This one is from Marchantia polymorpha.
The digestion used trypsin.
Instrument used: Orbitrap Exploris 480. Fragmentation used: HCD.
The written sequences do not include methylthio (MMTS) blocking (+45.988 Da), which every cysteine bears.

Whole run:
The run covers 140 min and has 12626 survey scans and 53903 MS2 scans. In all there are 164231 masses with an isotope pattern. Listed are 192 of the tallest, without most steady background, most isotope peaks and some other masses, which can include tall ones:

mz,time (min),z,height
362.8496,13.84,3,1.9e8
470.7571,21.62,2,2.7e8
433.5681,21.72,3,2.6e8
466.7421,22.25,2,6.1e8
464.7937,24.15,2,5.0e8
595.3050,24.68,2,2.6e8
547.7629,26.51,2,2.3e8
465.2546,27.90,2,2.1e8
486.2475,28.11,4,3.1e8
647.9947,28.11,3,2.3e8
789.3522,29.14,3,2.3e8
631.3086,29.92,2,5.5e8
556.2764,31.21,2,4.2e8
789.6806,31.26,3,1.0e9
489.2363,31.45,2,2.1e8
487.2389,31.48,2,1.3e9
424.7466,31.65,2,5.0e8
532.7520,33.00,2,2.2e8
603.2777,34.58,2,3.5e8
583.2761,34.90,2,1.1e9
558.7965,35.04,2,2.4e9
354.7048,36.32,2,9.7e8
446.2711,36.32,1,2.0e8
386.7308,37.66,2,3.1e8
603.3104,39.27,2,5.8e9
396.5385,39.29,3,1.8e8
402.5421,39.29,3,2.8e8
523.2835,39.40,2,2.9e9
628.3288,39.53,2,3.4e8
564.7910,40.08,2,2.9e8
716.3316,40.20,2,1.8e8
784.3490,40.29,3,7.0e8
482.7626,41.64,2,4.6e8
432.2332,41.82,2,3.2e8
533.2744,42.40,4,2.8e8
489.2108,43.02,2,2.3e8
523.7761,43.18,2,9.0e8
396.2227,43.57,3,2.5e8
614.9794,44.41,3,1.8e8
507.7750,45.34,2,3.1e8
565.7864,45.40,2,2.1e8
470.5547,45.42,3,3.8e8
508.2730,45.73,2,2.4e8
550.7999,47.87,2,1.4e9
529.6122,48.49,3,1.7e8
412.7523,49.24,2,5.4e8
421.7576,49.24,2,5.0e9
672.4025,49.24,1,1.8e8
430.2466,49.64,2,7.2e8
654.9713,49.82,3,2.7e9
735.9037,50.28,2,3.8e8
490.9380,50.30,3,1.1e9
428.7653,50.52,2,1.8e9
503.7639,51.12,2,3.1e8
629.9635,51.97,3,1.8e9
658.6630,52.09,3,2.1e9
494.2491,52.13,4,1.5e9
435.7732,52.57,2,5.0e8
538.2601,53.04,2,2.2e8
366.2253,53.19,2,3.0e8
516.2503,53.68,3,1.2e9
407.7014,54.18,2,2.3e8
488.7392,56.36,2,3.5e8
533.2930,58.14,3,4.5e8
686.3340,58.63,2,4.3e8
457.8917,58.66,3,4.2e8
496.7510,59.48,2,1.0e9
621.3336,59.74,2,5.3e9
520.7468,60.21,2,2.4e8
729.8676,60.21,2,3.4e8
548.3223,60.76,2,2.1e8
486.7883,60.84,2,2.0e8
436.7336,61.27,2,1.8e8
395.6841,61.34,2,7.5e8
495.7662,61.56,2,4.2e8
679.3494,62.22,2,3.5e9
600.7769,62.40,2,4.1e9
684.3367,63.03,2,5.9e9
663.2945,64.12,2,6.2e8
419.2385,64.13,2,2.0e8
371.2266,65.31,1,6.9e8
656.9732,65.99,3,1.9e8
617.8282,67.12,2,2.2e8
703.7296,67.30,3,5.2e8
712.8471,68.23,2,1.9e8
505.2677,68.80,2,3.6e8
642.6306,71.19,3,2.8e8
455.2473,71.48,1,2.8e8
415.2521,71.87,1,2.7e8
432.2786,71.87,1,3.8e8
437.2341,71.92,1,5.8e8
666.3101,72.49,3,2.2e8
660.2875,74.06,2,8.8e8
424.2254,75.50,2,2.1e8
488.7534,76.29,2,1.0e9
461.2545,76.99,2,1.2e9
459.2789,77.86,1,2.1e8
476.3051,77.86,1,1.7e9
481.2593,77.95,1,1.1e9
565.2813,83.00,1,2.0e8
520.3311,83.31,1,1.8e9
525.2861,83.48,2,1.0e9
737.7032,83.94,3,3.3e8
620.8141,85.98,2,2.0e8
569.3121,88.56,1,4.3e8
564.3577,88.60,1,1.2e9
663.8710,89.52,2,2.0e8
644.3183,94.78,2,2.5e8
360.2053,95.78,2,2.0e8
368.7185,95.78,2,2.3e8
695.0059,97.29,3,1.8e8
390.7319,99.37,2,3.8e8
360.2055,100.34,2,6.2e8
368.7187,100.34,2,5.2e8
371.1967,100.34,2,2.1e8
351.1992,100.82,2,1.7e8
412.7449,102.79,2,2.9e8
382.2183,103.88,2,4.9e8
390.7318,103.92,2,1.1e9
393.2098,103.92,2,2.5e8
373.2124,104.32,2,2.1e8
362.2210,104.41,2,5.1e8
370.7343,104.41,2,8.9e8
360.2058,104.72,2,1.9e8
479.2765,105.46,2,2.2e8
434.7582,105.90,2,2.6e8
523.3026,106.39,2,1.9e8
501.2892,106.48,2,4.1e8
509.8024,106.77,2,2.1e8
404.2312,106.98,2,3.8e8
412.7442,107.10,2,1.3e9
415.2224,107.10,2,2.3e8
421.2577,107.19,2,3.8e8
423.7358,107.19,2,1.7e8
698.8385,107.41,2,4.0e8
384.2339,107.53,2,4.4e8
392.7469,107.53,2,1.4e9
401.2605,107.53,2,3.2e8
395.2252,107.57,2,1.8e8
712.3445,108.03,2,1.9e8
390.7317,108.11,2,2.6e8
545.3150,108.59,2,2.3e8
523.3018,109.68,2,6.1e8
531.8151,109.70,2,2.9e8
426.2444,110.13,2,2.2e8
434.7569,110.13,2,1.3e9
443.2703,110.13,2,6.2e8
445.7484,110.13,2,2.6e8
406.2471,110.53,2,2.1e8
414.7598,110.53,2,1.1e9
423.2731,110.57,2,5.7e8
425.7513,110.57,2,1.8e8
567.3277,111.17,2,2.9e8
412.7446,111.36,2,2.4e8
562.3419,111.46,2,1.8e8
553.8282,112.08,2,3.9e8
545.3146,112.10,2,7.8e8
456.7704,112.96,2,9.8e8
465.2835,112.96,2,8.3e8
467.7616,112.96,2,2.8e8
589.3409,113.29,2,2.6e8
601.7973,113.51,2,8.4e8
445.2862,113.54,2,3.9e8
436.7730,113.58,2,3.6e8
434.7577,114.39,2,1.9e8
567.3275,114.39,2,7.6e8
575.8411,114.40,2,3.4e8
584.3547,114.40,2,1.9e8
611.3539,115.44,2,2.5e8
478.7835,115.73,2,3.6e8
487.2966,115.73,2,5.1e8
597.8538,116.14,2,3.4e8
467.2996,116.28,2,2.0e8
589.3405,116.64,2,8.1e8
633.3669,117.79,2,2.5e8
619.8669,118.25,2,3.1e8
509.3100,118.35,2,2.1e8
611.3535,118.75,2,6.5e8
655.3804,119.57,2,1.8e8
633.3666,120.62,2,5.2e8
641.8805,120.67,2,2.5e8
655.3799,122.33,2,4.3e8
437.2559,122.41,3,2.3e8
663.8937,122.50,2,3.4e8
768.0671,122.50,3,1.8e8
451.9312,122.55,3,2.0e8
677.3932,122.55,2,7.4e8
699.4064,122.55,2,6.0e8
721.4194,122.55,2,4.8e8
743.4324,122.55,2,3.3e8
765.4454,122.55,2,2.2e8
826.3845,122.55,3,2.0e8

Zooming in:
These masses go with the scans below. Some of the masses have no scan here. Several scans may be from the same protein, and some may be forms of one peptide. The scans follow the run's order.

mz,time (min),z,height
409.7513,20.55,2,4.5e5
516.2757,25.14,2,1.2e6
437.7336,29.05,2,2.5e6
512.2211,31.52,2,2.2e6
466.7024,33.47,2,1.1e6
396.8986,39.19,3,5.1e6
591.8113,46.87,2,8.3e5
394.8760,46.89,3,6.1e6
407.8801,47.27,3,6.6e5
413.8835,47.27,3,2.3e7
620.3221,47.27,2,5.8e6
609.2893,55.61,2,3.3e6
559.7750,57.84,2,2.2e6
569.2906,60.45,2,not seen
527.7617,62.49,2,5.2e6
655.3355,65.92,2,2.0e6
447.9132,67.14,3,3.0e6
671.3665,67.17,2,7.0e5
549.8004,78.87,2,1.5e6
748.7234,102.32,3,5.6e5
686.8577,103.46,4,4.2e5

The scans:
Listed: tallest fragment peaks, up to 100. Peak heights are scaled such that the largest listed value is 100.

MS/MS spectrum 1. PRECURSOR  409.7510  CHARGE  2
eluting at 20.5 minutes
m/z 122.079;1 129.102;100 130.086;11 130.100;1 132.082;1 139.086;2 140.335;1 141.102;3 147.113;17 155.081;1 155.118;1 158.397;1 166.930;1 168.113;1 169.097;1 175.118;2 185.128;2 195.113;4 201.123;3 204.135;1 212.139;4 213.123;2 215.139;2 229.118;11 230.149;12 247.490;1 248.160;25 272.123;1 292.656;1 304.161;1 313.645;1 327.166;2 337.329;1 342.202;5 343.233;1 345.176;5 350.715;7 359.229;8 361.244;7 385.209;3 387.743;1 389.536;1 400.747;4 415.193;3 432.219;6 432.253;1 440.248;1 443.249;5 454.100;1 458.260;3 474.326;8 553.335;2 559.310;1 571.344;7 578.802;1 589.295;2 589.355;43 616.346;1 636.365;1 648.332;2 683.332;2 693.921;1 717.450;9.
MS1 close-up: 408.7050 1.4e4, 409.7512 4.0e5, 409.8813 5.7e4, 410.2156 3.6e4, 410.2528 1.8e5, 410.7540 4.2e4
Annotation:
147.113	y1 +K
248.160	y2 +T
361.244	y3 +L
474.326	y4 +L
589.355	y5 +D
717.450	y6 +K
359.229	y6 2+
230.149	b2 +TK
345.176	b3 +D
458.260	b4 +L
571.344	b5 +L
129.102	y1-H2O
130.086	y1-NH3
343.233	y3-H2O
350.715	y6-NH3 2+
212.139	b2-H2O
213.123	b2-NH3
327.166	b3-H2O
440.248	b4-H2O
553.335	b5-H2O
400.747	p-H2O 2+
201.123	int. DL-CO
215.139	int. LT
229.118	int. DL
342.202	int. DLL
443.249	int. DLLT
Match: TKDLLTK, 99%
Source protein: Uncharacterized protein (AXG93_461s1220, A0A176VF96)

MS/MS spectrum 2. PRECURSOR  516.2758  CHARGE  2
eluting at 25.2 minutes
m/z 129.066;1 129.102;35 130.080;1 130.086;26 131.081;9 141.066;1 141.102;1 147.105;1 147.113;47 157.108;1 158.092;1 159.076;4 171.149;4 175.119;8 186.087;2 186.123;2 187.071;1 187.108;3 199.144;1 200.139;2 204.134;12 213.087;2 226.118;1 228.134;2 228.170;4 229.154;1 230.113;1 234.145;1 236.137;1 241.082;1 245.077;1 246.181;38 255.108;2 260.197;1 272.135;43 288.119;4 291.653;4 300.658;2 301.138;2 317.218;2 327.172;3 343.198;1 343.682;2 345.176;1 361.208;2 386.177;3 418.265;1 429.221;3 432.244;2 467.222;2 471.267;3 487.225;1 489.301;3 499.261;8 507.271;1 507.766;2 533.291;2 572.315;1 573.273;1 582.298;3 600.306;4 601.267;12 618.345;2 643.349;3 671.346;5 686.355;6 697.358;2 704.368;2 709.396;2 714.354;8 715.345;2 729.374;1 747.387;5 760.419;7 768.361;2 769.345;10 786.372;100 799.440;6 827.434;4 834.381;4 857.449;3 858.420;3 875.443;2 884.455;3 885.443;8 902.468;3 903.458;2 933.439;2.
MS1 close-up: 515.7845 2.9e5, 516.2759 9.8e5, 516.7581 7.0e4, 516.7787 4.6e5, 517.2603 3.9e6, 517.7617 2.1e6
Annotation:
147.113	y1 +K
246.181	y2 +V
361.208	y3 +D
432.244	y4 +A
533.291	y5 +T
760.419	y7 +NI
875.443	y8 +N[Deamidated]
272.135	b2 +RN[Deamidated]
386.177	b3 +N
499.261	b4 +I
600.306	b5 +T
300.658	b5 2+
671.346	b6 +A
786.372	b7 +D
885.443	b8 +V
129.102	y1-H2O
130.086	y1-NH3
228.170	y2-H2O
229.154	y2-NH3
343.198	y3-H2O
858.420	y8-NH3
429.221	y8-H2O 2+
255.108	b2-NH3
582.298	b5-H2O
291.653	b5-H2O 2+
327.172	b6-H2O 2+
768.361	b7-H2O
769.345	b7-NH3
471.267	a4
572.315	a5
643.349	a6
857.449	a8
507.271	p-H2O 2+
507.766	p-NH3 2+
159.076	int. AD-CO
187.071	int. AD
200.139	int. NI-CO
228.134	int. NI
288.119	int. TAD
Match: RN[Deamidated]NITADVK, 99%
Source protein: Uncharacterized protein (AXG93_461s1220, A0A176VF96)

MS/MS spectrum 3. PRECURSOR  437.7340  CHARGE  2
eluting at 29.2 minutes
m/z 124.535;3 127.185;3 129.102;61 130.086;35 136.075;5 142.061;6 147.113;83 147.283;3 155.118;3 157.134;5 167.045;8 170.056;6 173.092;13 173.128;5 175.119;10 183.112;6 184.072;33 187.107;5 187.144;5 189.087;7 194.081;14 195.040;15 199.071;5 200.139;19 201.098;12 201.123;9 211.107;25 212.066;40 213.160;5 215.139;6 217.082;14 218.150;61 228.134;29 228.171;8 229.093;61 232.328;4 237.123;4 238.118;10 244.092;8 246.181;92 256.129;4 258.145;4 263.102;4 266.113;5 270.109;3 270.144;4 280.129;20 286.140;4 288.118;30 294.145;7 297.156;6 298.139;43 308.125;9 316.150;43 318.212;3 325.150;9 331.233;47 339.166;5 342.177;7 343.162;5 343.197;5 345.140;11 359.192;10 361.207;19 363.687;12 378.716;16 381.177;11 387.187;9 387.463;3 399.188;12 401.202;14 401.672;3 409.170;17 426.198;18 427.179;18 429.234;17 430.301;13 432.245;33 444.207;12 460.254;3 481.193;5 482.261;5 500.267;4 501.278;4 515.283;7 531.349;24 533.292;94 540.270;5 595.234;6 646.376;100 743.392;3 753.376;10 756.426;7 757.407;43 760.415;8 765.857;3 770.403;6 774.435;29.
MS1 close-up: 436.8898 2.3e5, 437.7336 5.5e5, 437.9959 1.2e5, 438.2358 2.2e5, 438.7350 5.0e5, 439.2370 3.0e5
Against scan 2, the neutral mass is about 157.08 Da lighter. The peaks in common include scan 2's y1, y2, y3, y4, y5 and y7. Moved by the same mass: scan 2's b3 to 229.093 (b2 here), b4 to 342.177 (b3 here).
Annotation:
147.113	y1 +K
246.181	y2 +V
361.207	y3 +D
432.245	y4 +A
533.292	y5 +T
646.376	y6 +I
760.415	y7 +N
229.093	b2 +NN
342.177	b3 +I
129.102	y1-H2O
130.086	y1-NH3
228.171	y2-H2O
343.197	y3-H2O
515.283	y5-H2O
258.145	y5-H2O 2+
743.392	y7-NH3
212.066	b2-NH3
325.150	b3-NH3
426.198	b4-NH3
201.098	a2
270.109	int. TAD-H2O
286.140	int. ADV
288.118	int. TAD
387.187	int. TADV
401.202	int. ITAD
Match: NNITADVK, 99%
Source protein: Uncharacterized protein (AXG93_461s1220, A0A176VF96)
Apparently also in the isolation window: VQDTVIAK (2+), giving y2 218.150, b2 228.134, y3 331.233, b3 343.162, y4 430.301, b4 444.207, y5 531.349, y7 774.435

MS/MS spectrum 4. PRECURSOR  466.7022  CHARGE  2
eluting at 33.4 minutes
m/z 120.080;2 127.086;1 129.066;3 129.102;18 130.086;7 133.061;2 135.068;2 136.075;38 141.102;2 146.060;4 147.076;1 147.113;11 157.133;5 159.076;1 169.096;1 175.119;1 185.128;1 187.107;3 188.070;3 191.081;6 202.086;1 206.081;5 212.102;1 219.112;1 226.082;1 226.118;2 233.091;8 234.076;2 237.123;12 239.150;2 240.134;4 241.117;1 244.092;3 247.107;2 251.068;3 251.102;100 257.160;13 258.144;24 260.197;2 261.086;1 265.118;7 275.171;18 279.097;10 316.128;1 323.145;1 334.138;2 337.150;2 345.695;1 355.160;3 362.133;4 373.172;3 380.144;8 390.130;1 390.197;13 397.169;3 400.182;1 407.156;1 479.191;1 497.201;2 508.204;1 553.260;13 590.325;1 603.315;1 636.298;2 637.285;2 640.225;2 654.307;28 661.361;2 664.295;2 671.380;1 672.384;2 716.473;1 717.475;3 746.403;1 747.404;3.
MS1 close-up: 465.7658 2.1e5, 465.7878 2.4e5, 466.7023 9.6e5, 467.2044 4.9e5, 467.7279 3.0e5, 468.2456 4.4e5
Annotation:
147.113	y1 +K
275.171	y2 +Q
390.197	y3 +D
553.260	y4 +Y
654.307	y5 +T
279.097	b2 +DY
380.144	b3 +T
129.102	y1-H2O
130.086	y1-NH3
257.160	y2-H2O
258.144	y2-NH3
373.172	y3-NH3
636.298	y5-H2O
637.285	y5-NH3
400.182	y6-H2O 2+
261.086	b2-H2O
362.133	b3-H2O
640.225	b5-H2O
251.102	a2
237.123	int. YT-CO
244.092	int. DQ
247.107	int. YT-H2O
265.118	int. YT
407.156	int. YDQ
508.204	int. TYDQ
136.075	imm(Y)
Match: DYTYDQK, 98%
Source protein: Uncharacterized protein (AXG93_461s1220, A0A176VF96)

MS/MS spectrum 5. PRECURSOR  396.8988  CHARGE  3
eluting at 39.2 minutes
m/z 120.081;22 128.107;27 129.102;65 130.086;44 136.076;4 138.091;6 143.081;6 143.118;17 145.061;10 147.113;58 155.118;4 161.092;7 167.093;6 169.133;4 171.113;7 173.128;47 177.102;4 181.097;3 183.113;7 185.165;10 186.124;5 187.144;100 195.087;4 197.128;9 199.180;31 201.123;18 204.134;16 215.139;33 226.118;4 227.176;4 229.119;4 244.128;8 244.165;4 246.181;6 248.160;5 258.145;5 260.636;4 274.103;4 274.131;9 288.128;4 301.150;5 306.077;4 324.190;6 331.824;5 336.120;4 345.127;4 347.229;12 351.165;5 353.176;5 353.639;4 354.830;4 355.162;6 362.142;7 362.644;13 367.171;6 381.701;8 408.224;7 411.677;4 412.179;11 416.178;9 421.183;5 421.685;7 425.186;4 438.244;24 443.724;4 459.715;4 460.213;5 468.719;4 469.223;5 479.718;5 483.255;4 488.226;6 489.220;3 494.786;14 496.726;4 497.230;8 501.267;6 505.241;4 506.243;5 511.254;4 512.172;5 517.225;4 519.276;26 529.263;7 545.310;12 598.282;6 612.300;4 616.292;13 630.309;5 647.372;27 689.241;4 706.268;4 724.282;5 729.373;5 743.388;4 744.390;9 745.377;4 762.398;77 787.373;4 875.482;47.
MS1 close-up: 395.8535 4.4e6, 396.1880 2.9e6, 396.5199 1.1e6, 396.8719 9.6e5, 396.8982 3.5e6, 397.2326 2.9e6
Annotation:
147.113	y1 +K
246.181	y2 +V
347.229	y3 +T
519.276	y5 +GD
647.372	y6 +K
324.190	y6 2+
762.398	y7 +D
381.701	y7 2+
875.482	y8 +I
438.244	y8 2+
494.786	y9 2+ +L
545.310	y10 2+ +T
201.123	b2 +VT
129.102	y1-H2O
130.086	y1-NH3
501.267	y5-H2O
744.390	y7-H2O
745.377	y7-NH3
183.113	b2-H2O
173.128	a2
274.103	int. GDT
301.150	int. DKG
416.178	int. DKGD
Match: VTLIDKGDTVK, 99%
Source protein: Uncharacterized protein (AXG93_461s1220, A0A176VF96)

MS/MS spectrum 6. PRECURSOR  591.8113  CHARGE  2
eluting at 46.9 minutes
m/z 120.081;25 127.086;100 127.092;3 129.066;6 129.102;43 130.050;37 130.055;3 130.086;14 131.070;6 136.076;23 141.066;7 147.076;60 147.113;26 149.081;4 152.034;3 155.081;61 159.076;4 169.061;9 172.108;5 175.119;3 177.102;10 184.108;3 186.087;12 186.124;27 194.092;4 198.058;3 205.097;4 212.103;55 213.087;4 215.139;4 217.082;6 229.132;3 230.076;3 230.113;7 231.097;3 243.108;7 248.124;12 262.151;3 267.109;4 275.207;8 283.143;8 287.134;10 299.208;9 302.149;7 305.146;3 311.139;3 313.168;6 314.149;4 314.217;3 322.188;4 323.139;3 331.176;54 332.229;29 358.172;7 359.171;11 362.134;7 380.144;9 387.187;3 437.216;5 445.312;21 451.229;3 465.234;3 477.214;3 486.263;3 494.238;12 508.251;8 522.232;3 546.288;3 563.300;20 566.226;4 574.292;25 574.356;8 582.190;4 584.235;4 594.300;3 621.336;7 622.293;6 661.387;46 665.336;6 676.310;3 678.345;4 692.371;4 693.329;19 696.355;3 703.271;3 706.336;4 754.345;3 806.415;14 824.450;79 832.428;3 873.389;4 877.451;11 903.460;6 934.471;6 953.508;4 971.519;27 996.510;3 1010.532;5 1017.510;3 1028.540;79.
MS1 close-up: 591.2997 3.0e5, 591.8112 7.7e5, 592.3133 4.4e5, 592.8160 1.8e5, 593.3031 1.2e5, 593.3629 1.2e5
Annotation:
147.113	y1 +K
275.207	y2 +K
332.229	y3 +G
445.312	y4 +I
574.356	y5 +E
661.387	y6 +S
824.450	y7 +Y
971.519	y8 +F
486.263	y8 2+
1028.540	y9 +G
563.300	y10 2+ +P
155.081	b2 +GP
212.103	b3 +G
359.171	b4 +F
522.232	b5 +Y
129.102	y1-H2O
130.086	y1-NH3
314.217	y3-H2O
322.188	y6-H2O 2+
953.508	y8-H2O
1010.532	y9-H2O
194.092	b3-H2O
127.086	a2
184.108	a3
331.176	a4
494.238	a5
177.102	int. GF-CO
186.124	int. GK
205.097	int. GF
217.082	int. SE
283.143	int. FY-CO
299.208	int. IGK
302.149	int. PGF
311.139	int. FY
362.134	int. YSE-H2O
380.144	int. YSE
387.187	int. SEIG
120.081	imm(F)
136.076	imm(Y)
Match: GPGFYSEIGKK, 99%
Source protein: Uncharacterized protein (AXG93_461s1220, A0A176VF96)

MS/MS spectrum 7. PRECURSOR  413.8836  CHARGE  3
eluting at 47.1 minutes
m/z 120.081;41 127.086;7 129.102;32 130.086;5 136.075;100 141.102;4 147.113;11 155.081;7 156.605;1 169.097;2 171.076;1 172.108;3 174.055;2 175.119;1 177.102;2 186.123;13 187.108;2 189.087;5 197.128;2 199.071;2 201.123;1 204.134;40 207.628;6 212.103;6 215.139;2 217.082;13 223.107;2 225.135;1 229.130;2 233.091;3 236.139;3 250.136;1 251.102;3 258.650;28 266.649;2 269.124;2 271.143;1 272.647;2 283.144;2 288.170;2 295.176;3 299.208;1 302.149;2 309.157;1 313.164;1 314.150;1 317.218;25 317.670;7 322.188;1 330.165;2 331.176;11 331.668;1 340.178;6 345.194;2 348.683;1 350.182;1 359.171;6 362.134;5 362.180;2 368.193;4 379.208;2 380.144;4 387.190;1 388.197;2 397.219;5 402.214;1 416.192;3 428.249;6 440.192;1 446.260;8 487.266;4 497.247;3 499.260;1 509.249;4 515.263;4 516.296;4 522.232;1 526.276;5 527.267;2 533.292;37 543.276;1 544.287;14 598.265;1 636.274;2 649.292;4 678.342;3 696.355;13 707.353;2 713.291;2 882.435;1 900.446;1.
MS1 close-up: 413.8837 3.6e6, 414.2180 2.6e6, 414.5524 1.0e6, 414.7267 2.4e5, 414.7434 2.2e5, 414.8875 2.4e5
Annotation:
147.113	y1 +K
204.134	y2 +G
317.218	y3 +I
446.260	y4 +E
533.292	y5 +S
696.355	y6 +Y
348.683	y6 2+
900.446	y8 +GF
186.123	b2 +GK
397.219	b5 +GPG
544.287	b6 +F
272.647	b6 2+
707.353	b7 +Y
129.102	y1-H2O
130.086	y1-NH3
187.108	y2-NH3
299.208	y3-H2O
428.249	y4-H2O
678.342	y6-H2O
882.435	y8-H2O
169.097	b2-NH3
225.135	b3-H2O
322.188	b4-H2O
379.208	b5-H2O
526.276	b6-H2O
516.296	a6
127.086	int. GP-CO
155.081	int. GP
189.087	int. SE-CO
199.071	int. SE-H2O
212.103	int. GPG
217.082	int. SE
223.107	int. YS-CO
233.091	int. YS-H2O
251.102	int. YS
302.149	int. PGF
330.165	int. SEI
359.171	int. GPGF
362.134	int. YSE-H2O
380.144	int. YSE
387.190	int. SEIG
120.081	imm(F)
136.075	imm(Y)
Match: GKGPGFYSEIGK, 99%
Source protein: Uncharacterized protein (AXG93_461s1220, A0A176VF96)

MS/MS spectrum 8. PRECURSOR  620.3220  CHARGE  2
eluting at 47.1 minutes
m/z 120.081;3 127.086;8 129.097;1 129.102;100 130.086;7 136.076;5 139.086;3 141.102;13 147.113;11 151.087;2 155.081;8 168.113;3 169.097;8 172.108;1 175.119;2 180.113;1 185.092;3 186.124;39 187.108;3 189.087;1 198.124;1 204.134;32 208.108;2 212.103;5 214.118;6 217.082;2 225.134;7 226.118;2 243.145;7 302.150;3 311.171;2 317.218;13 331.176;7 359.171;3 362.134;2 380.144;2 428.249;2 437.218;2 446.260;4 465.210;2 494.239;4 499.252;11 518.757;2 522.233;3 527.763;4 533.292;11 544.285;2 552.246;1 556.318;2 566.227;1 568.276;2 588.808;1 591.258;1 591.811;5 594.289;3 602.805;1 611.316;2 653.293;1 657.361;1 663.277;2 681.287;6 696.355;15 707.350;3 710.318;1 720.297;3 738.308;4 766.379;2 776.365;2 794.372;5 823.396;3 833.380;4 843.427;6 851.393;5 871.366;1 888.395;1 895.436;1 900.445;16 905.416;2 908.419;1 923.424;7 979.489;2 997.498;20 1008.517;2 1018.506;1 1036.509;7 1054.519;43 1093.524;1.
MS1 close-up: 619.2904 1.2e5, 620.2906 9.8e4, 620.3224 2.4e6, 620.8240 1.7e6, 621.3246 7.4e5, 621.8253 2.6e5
Same neutral mass as scan 7, in a different charge state and at about the same time. The peaks in common include scan 7's b7, y1, y2, y3, y4, y5, y6 and y8.
Annotation:
147.113	y1 +K
204.134	y2 +G
317.218	y3 +I
446.260	y4 +E
533.292	y5 +S
696.355	y6 +Y
843.427	y7 +F
900.445	y8 +G
997.498	y9 +P
499.252	y9 2+
1054.519	y10 +G
527.763	y10 2+
591.811	y11 2+ +K
186.124	b2 +GK
243.145	b3 +G
544.285	b6 +PGF
707.350	b7 +Y
923.424	b9 +SE
1036.509	b10 +I
518.757	b10 2+
1093.524	b11 +G
129.102	y1-H2O
130.086	y1-NH3
187.108	y2-NH3
428.249	y4-H2O
979.489	y9-H2O
168.113	b2-H2O
169.097	b2-NH3
225.134	b3-H2O
226.118	b3-NH3
776.365	b8-H2O
905.416	b9-H2O
1018.506	b10-H2O
895.436	a9
1008.517	a10
611.316	p-H2O 2+
127.086	int. GP-CO
155.081	int. GP
189.087	int. SE-CO
212.103	int. GPG
217.082	int. SE
302.150	int. PGF
359.171	int. GPGF
362.134	int. YSE-H2O
380.144	int. YSE
465.210	int. PGFY
552.246	int. PGFYS
681.287	int. PGFYSE
120.081	imm(F)
136.076	imm(Y)
Match: GKGPGFYSEIGK, 99%
Source protein: Uncharacterized protein (AXG93_461s1220, A0A176VF96)

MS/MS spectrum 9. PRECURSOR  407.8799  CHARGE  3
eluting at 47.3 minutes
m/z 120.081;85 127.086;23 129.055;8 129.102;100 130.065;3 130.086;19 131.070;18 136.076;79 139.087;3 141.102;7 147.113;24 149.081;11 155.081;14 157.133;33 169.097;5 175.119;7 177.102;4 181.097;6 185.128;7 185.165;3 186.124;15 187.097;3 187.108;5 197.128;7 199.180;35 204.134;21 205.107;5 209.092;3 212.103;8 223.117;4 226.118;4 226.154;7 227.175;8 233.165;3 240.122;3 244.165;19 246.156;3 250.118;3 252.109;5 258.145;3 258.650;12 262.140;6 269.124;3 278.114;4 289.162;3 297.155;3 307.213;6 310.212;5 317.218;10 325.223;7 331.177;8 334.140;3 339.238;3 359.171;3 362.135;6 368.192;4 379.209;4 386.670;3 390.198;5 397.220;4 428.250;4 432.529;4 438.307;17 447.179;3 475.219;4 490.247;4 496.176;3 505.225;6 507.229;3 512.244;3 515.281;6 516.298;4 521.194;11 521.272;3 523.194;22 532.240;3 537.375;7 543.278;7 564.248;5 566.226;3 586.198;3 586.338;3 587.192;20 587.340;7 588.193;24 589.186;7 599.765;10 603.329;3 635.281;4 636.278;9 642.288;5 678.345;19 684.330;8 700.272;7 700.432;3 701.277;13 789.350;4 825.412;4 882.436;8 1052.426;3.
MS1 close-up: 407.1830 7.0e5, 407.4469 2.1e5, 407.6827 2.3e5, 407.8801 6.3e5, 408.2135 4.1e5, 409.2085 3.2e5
Annotation:
147.113	y1 +K
204.134	y2 +G
317.218	y3 +I
428.250	y4 +E[Dehydrated]
515.281	y5 +S
258.145	y5 2+
678.345	y6 +Y
825.412	y7 +F
882.436	y8 +G
490.247	y9 2+ +P
186.124	b2 +GK
397.220	b5 +GPG
129.102	y1-H2O
130.086	y1-NH3
187.108	y2-NH3
169.097	b2-NH3
226.118	b3-NH3
379.209	b5-H2O
212.103	int. GPG
359.171	int. GPGF
362.135	int. YSE[Dehydrated]
475.219	int. YSE[Dehydrated]I
120.081	imm(F)
136.076	imm(Y)
Match: GKGPGFYSE[Dehydrated]IGK, 50% or GKGPGFYS[Dehydrated]EIGK, 40%
The peaks do not settle the modification site.
Source protein: Uncharacterized protein (AXG93_461s1220, A0A176VF96)

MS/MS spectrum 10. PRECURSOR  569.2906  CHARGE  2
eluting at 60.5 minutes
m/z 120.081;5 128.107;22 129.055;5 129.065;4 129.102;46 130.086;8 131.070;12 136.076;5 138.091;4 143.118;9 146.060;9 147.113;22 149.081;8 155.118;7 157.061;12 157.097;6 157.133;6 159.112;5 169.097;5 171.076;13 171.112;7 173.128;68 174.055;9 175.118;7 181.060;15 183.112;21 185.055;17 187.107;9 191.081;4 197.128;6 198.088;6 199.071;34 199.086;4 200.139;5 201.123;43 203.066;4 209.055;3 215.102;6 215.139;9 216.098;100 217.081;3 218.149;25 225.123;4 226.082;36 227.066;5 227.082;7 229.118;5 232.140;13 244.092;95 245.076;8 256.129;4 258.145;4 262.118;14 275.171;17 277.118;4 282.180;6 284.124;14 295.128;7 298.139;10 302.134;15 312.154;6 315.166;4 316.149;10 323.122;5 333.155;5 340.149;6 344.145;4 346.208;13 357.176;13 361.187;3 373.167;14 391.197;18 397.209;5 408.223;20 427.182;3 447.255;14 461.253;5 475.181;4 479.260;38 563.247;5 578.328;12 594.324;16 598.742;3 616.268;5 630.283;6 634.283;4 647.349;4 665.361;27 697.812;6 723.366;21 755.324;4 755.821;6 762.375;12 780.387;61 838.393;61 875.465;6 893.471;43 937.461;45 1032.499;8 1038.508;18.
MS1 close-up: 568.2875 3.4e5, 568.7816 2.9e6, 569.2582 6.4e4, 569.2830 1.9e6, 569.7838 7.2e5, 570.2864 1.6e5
Annotation:
147.113	y1 +K
218.149	y2 +A
275.171	y3 +G
346.208	y4 +A
447.255	y5 +T
594.324	y6 +F
723.366	y7 +E
838.393	y8 +D
937.461	y9 +V
1038.508	y10 +T
201.123	b2 +VT
129.102	y1-H2O
130.086	y1-NH3
200.139	y2-H2O
258.145	y3-NH3
183.112	b2-H2O
282.180	b3-H2O
397.209	b4-H2O
173.128	a2
298.139	int. TVD-H2O
316.149	int. TVD
344.145	int. VDE
120.081	imm(F)
Match: VTVDEFTAGAK, 99%
Source protein: Uncharacterized protein (AXG93_461s1220, A0A176VF96)

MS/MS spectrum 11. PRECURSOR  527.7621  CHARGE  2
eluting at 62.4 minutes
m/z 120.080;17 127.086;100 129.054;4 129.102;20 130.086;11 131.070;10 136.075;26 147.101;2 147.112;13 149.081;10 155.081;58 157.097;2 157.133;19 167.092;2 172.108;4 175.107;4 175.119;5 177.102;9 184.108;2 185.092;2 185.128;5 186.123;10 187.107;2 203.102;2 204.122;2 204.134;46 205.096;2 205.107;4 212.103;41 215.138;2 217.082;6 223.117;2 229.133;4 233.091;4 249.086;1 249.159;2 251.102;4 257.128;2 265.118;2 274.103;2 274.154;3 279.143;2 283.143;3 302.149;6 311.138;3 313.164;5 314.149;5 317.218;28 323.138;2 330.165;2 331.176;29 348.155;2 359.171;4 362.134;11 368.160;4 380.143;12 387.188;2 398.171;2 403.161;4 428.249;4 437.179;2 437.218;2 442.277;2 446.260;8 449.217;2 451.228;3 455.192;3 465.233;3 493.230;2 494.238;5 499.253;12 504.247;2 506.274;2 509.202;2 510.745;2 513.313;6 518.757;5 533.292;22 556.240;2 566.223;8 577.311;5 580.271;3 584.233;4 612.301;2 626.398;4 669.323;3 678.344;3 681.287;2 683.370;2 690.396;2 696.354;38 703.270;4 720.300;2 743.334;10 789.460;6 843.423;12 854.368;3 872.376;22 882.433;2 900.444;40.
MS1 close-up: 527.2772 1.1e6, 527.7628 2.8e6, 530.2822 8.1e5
Relative to scan 6, this peptide measures about 128.10 Da lighter. The peaks in common include scan 6's b2, b3, b4 and y1. Moved by the same mass: that scan's y3 to 204.134 (y2 here), y4 to 317.218 (y3 here), y5 to 446.260 (y4 here), y6 to 533.292 (y5 here), y7 to 696.354 (y6 here).
Annotation:
147.112	y1 +K
204.134	y2 +G
317.218	y3 +I
446.260	y4 +E
533.292	y5 +S
696.354	y6 +Y
843.423	y7 +F
900.444	y8 +G
499.253	y9 2+ +P
155.081	b2 +GP
212.103	b3 +G
359.171	b4 +F
129.102	y1-H2O
130.086	y1-NH3
186.123	y2-H2O
187.107	y2-NH3
428.249	y4-H2O
678.344	y6-H2O
882.433	y8-H2O
720.300	b7-H2O
127.086	a2
184.108	a3
331.176	a4
518.757	p-H2O 2+
177.102	int. GF-CO
205.096	int. GF
217.082	int. SE
233.091	int. YS-H2O
251.102	int. YS
283.143	int. FY-CO
302.149	int. PGF
311.138	int. FY
330.165	int. SEI
362.134	int. YSE-H2O
368.160	int. GFY
380.143	int. YSE
387.188	int. SEIG
398.171	int. FYS
455.192	int. GFYS
493.230	int. YSEI
681.287	int. PGFYSE
120.080	imm(F)
136.075	imm(Y)
Match: GPGFYSEIGK, 99%
Source protein: Uncharacterized protein (AXG93_461s1220, A0A176VF96)

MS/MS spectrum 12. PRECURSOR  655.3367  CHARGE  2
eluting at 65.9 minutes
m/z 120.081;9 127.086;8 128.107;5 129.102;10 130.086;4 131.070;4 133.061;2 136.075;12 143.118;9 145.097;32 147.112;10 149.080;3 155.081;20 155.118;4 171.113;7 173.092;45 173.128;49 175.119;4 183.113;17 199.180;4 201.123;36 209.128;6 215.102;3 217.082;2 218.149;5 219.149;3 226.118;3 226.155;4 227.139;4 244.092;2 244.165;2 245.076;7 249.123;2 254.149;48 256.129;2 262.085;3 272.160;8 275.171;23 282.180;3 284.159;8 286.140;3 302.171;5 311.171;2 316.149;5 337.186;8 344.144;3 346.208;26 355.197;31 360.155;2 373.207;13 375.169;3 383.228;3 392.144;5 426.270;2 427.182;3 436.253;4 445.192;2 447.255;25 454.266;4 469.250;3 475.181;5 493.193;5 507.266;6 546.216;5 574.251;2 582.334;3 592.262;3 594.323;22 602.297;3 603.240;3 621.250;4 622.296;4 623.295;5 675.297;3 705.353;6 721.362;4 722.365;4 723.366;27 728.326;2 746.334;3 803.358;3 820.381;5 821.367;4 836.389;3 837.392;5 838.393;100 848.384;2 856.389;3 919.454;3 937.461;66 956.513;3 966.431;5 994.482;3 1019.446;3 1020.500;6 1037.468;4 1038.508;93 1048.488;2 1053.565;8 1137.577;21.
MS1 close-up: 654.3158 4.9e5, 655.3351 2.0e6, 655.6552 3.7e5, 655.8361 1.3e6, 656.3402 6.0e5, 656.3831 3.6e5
Against scan 10, this peptide measures about 172.09 Da heavier. Recurring here: that scan's y3, y4, y5, y6, y7, y8, y9 and y10. Moved by the same mass: that scan's b2 to 373.207 (b4 here).
Annotation:
147.112	y1 +K
218.149	y2 +A
275.171	y3 +G
346.208	y4 +A
447.255	y5 +T
594.323	y6 +F
723.366	y7 +E
838.393	y8 +D
937.461	y9 +V
1038.508	y10 +T
1137.577	y11 +V
173.092	b2 +AT
272.160	b3 +V
373.207	b4 +T
129.102	y1-H2O
130.086	y1-NH3
201.123	y2-NH3
705.353	y7-H2O
820.381	y8-H2O
821.367	y8-NH3
919.454	y9-H2O
1020.500	y10-H2O
155.081	b2-H2O
254.149	b3-H2O
355.197	b4-H2O
454.266	b5-H2O
145.097	a2
244.165	a3
215.102	int. VD
217.082	int. DE-CO
245.076	int. DE
249.123	int. FT
284.159	int. TVT-H2O
302.171	int. TVT
316.149	int. TVD
344.144	int. VDE
392.144	int. DEF
445.192	int. TVDE
493.193	int. DEFT
120.081	imm(F)
Match: ATVTVDEFTAGAK, 99%
Source protein: Uncharacterized protein (AXG93_461s1220, A0A176VF96)

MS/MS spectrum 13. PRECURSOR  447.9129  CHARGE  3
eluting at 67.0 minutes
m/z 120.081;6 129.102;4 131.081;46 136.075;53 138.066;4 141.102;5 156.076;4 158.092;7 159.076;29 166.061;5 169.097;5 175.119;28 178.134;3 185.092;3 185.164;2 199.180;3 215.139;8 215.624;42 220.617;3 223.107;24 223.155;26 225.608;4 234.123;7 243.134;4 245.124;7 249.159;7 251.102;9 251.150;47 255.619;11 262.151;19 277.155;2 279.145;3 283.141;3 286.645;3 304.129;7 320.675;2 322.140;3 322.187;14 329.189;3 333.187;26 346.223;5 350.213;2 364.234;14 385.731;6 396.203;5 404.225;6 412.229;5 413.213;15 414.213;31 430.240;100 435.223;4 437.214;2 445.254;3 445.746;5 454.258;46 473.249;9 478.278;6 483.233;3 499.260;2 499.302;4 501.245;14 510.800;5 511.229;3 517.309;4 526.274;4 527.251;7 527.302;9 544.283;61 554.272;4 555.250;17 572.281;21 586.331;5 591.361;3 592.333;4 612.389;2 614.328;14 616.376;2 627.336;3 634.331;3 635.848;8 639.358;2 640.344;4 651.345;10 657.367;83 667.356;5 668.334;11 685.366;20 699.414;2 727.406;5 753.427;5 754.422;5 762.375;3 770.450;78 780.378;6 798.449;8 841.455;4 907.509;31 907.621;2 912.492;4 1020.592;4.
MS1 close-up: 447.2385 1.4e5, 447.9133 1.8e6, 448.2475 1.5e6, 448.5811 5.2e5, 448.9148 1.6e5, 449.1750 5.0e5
Annotation:
175.119	y1 +R
262.151	y2 +S
333.187	y3 +A
430.240	y4 +P
215.624	y4 2+
544.283	y5 +N
657.367	y6 +I
329.189	y6 2+
770.450	y7 +L
385.731	y7 2+
907.509	y8 +H
454.258	y8 2+
1020.592	y9 +L
510.800	y9 2+
592.333	y10 2+ +Y
635.848	y11 2+ +S
159.076	b2 +AS
322.140	b3 +Y
435.223	b4 +L
572.281	b5 +H
286.645	b5 2+
685.366	b6 +L
798.449	b7 +I
912.492	b8 +N
158.092	y1-NH3
245.124	y2-NH3
412.229	y4-H2O
413.213	y4-NH3
526.274	y5-H2O
527.251	y5-NH3
639.358	y6-H2O
640.344	y6-NH3
320.675	y6-NH3 2+
753.427	y7-NH3
445.254	y8-H2O 2+
445.746	y8-NH3 2+
627.336	y11-NH3 2+
304.129	b3-H2O
554.272	b5-H2O
667.356	b6-H2O
131.081	a2
141.102	int. PA-CO
169.097	int. PA
223.107	int. SY-CO
223.155	int. LH-CO
249.159	int. YL-CO
251.102	int. SY
251.150	int. LH
277.155	int. YL
283.141	int. NPA
364.234	int. LHL
414.213	int. YLH
478.278	int. HLIN
501.245	int. SYLH
136.075	imm(Y)
Match: ASYLHLINPASR, 99%
Source protein: Uncharacterized protein (AXG93_461s1220, A0A176VF96)

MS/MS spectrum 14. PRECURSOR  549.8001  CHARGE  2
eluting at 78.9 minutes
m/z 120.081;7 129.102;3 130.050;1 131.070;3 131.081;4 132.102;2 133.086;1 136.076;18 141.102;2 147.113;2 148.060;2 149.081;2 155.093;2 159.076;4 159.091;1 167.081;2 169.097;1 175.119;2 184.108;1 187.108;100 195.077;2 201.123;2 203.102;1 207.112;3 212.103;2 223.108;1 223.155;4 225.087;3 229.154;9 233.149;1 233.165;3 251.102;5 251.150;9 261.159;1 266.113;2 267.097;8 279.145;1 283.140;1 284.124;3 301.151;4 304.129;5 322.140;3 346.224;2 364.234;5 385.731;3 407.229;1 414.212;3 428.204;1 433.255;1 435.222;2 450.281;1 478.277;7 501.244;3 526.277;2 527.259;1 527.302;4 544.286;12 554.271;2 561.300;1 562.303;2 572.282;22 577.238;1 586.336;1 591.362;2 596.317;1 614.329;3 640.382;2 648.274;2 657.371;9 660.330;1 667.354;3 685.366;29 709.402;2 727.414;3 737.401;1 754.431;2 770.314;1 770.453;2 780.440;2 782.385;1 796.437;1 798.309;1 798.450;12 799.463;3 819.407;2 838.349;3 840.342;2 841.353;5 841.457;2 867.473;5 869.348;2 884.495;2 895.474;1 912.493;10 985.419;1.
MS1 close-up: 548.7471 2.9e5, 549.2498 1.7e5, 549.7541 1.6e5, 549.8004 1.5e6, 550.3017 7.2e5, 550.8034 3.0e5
Relative to scan 13, the neutral mass is about 243.13 Da lighter. Shared peaks include scan 13's b2, b3, b4, b5, b6, b7 and b8. Shifted by that mass: that scan's y4 to 187.108 (y2 here), y5 to 301.151 (y3 here).
Annotation:
187.108	y2 +PA
301.151	y3 +N
159.076	b2 +AS
322.140	b3 +Y
435.222	b4 +L
572.282	b5 +H
685.366	b6 +L
798.450	b7 +I
912.493	b8 +N
169.097	y2-H2O
283.140	y3-H2O
284.124	y3-NH3
304.129	b3-H2O
554.271	b5-H2O
667.354	b6-H2O
780.440	b7-H2O
895.474	b8-NH3
131.081	a2
407.229	a4
544.286	a5
657.371	a6
770.453	a7
884.495	a8
184.108	int. NP-CO
212.103	int. NP
223.108	int. SY-CO
223.155	int. LH-CO
251.102	int. SY
251.150	int. LH
364.234	int. LHL
414.212	int. YLH
478.277	int. HLIN
501.244	int. SYLH
136.076	imm(Y)
Match: ASYLHLINPA, 99%
Source protein: Uncharacterized protein (AXG93_461s1220, A0A176VF96)

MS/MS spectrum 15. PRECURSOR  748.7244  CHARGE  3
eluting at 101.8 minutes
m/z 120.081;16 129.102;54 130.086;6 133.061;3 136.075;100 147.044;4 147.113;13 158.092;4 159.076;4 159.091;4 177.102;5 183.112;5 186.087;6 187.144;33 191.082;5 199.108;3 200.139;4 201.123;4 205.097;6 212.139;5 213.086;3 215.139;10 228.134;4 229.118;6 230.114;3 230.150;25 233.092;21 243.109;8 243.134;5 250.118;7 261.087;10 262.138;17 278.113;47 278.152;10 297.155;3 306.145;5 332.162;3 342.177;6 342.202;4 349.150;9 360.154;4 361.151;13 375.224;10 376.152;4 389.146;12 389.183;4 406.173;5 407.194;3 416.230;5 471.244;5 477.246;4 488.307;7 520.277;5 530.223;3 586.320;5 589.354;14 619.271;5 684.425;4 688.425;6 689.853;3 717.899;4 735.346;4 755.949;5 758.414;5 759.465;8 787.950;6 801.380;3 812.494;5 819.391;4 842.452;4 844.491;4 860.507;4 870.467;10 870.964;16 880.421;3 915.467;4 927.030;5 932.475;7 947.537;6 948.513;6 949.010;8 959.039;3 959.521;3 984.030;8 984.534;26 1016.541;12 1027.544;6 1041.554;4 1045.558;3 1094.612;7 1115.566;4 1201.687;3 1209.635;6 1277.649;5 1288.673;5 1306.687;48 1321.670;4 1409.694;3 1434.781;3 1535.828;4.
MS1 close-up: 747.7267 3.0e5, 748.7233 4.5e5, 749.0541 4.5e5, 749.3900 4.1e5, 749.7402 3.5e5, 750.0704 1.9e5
Annotation:
147.113	y1 +K
262.138	y2 +D
375.224	y3 +I
488.307	y4 +L
589.354	y5 +T
688.425	y6 +V
759.465	y7 +A
860.507	y8 +T
947.537	y9 +S
1094.612	y10 +F
1209.635	y11 +D
1306.687	y12 +P
1434.781	y13 +K
717.899	y13 2+
1535.828	y14 +T
870.467	y16 2+ +GF
948.513	y18 2+ +GV
984.030	y19 2+ +A
278.113	b2 +YN
349.150	b3 +A
406.173	b4 +G
129.102	y1-H2O
130.086	y1-NH3
1288.673	y12-H2O
261.087	b2-NH3
389.146	b4-NH3
819.391	b16-H2O 2+
250.118	a2
158.092	int. NA-CO
177.102	int. GF-CO
183.112	int. VT-H2O
186.087	int. NA
187.144	int. TL-CO
201.123	int. VT
205.097	int. GF
212.139	int. TK-H2O
213.086	int. PD
215.139	int. TL
228.134	int. AGV
229.118	int. ID
230.150	int. TK
243.109	int. NAG
306.145	int. GFT
342.177	int. NAGV
342.202	int. LID
360.154	int. PDF
407.194	int. FSTA
619.271	int. PDFSTA
120.081	imm(F)
136.075	imm(Y)
870.964	y16 2+ iso1
949.010	y18 2+ iso1
Match: YNAGVGFTKPDFSTAVTLIDK, 99%
Source protein: Uncharacterized protein (AXG93_461s1220, A0A176VF96)

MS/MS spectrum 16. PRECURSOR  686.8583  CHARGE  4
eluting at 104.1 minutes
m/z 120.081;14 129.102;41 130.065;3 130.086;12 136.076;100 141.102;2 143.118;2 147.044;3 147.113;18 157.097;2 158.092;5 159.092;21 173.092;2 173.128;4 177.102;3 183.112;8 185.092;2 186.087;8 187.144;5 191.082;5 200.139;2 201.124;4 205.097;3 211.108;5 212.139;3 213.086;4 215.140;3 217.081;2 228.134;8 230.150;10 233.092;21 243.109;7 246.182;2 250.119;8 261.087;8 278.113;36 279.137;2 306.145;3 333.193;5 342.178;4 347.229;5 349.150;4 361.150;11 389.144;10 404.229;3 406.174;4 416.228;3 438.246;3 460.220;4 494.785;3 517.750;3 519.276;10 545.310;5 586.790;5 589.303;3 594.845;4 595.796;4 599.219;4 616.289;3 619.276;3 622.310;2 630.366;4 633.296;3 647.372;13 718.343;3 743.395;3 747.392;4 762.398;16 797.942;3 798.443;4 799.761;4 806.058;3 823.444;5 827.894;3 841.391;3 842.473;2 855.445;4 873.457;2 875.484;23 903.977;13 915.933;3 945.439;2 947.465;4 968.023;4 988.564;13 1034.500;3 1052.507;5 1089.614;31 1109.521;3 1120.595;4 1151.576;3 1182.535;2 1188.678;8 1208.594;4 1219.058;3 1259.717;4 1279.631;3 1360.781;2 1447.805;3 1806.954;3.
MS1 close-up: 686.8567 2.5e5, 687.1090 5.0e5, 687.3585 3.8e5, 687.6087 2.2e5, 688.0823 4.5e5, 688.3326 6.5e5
Against scan 15, the neutral mass is about 500.25 Da heavier. Recurring here: scan 15's b2, b3, b4 and y1. Shifted by that mass: that scan's y2 to 762.398 (y7 here), y3 to 875.484 (y8 here), y4 to 988.564 (y9 here), y5 to 1089.614 (y10 here), y6 to 1188.678 (y11 here).
Annotation:
147.113	y1 +K
246.182	y2 +V
347.229	y3 +T
519.276	y5 +GD
647.372	y6 +K
762.398	y7 +D
875.484	y8 +I
438.246	y8 2+
988.564	y9 +L
494.785	y9 2+
1089.614	y10 +T
545.310	y10 2+
1188.678	y11 +V
594.845	y11 2+
1259.717	y12 +A
630.366	y12 2+
1360.781	y13 +T
1447.805	y14 +S
797.942	y15 2+ +F
855.445	y16 2+ +D
1806.954	y17 +P
903.977	y17 2+
968.023	y18 2+ +K
1120.595	y21 2+ +GFT
747.392	y21 3+
278.113	b2 +YN
349.150	b3 +A
406.174	b4 +G
129.102	y1-H2O
130.086	y1-NH3
261.087	b2-NH3
389.144	b4-NH3
250.119	a2
157.097	int. GV
158.092	int. NA-CO
173.092	int. TA
173.128	int. VT-CO
177.102	int. GF-CO
183.112	int. VT-H2O
185.092	int. PD-CO
186.087	int. NA
187.144	int. TL-CO
201.124	int. VT
205.097	int. GF
212.139	int. TK-H2O
213.086	int. PD
215.140	int. TL
217.081	int. DT
228.134	int. AGV
230.150	int. TK
243.109	int. NAG
306.145	int. GFT
342.178	int. NAGV
619.276	int. PDFSTA
120.081	imm(F)
136.076	imm(Y)
798.443	y15 2+ iso1
Match: YNAGVGFTKPDFSTAVTLIDKGDTVK, 99%
Source protein: Uncharacterized protein (AXG93_461s1220, A0A176VF96)

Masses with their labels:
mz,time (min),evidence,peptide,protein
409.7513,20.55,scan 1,TKDLLTK,Uncharacterized protein (A0A176VF96)
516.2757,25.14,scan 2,RN[Deamidated]NITADVK,Uncharacterized protein (A0A176VF96)
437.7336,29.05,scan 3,NNITADVK,Uncharacterized protein (A0A176VF96)
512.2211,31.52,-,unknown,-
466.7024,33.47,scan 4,DYTYDQK,Uncharacterized protein (A0A176VF96)
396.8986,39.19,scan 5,VTLIDKGDTVK,Uncharacterized protein (A0A176VF96)
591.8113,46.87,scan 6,GPGFYSEIGKK,Uncharacterized protein (A0A176VF96)
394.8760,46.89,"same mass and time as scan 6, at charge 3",GPGFYSEIGKK,Uncharacterized protein (A0A176VF96)
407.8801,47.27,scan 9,GKGPGFYSE[Dehydrated]IGK (site uncertain),Uncharacterized protein (A0A176VF96)
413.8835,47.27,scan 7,GKGPGFYSEIGK,Uncharacterized protein (A0A176VF96)
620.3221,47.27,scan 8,GKGPGFYSEIGK,Uncharacterized protein (A0A176VF96)
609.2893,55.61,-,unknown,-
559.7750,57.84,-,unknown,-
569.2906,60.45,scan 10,VTVDEFTAGAK,Uncharacterized protein (A0A176VF96)
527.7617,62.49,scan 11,GPGFYSEIGK,Uncharacterized protein (A0A176VF96)
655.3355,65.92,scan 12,ATVTVDEFTAGAK,Uncharacterized protein (A0A176VF96)
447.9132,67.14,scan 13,ASYLHLINPASR,Uncharacterized protein (A0A176VF96)
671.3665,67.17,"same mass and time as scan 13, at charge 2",ASYLHLINPASR,Uncharacterized protein (A0A176VF96)
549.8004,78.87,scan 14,ASYLHLINPA,Uncharacterized protein (A0A176VF96)
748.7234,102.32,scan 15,YNAGVGFTKPDFSTAVTLIDK,Uncharacterized protein (A0A176VF96)
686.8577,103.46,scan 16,YNAGVGFTKPDFSTAVTLIDKGDTVK,Uncharacterized protein (A0A176VF96)

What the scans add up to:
- Scans 1, 2, 3, 4, 5, 6, 7, 8, 9, 10, 11, 12, 13, 14, 15 and 16: 14 peptides of Uncharacterized protein (AXG93_461s1220, A0A176VF96). These scans cover residues 2-28, 72-80, 89-101 and 168-205 of its 286 residues.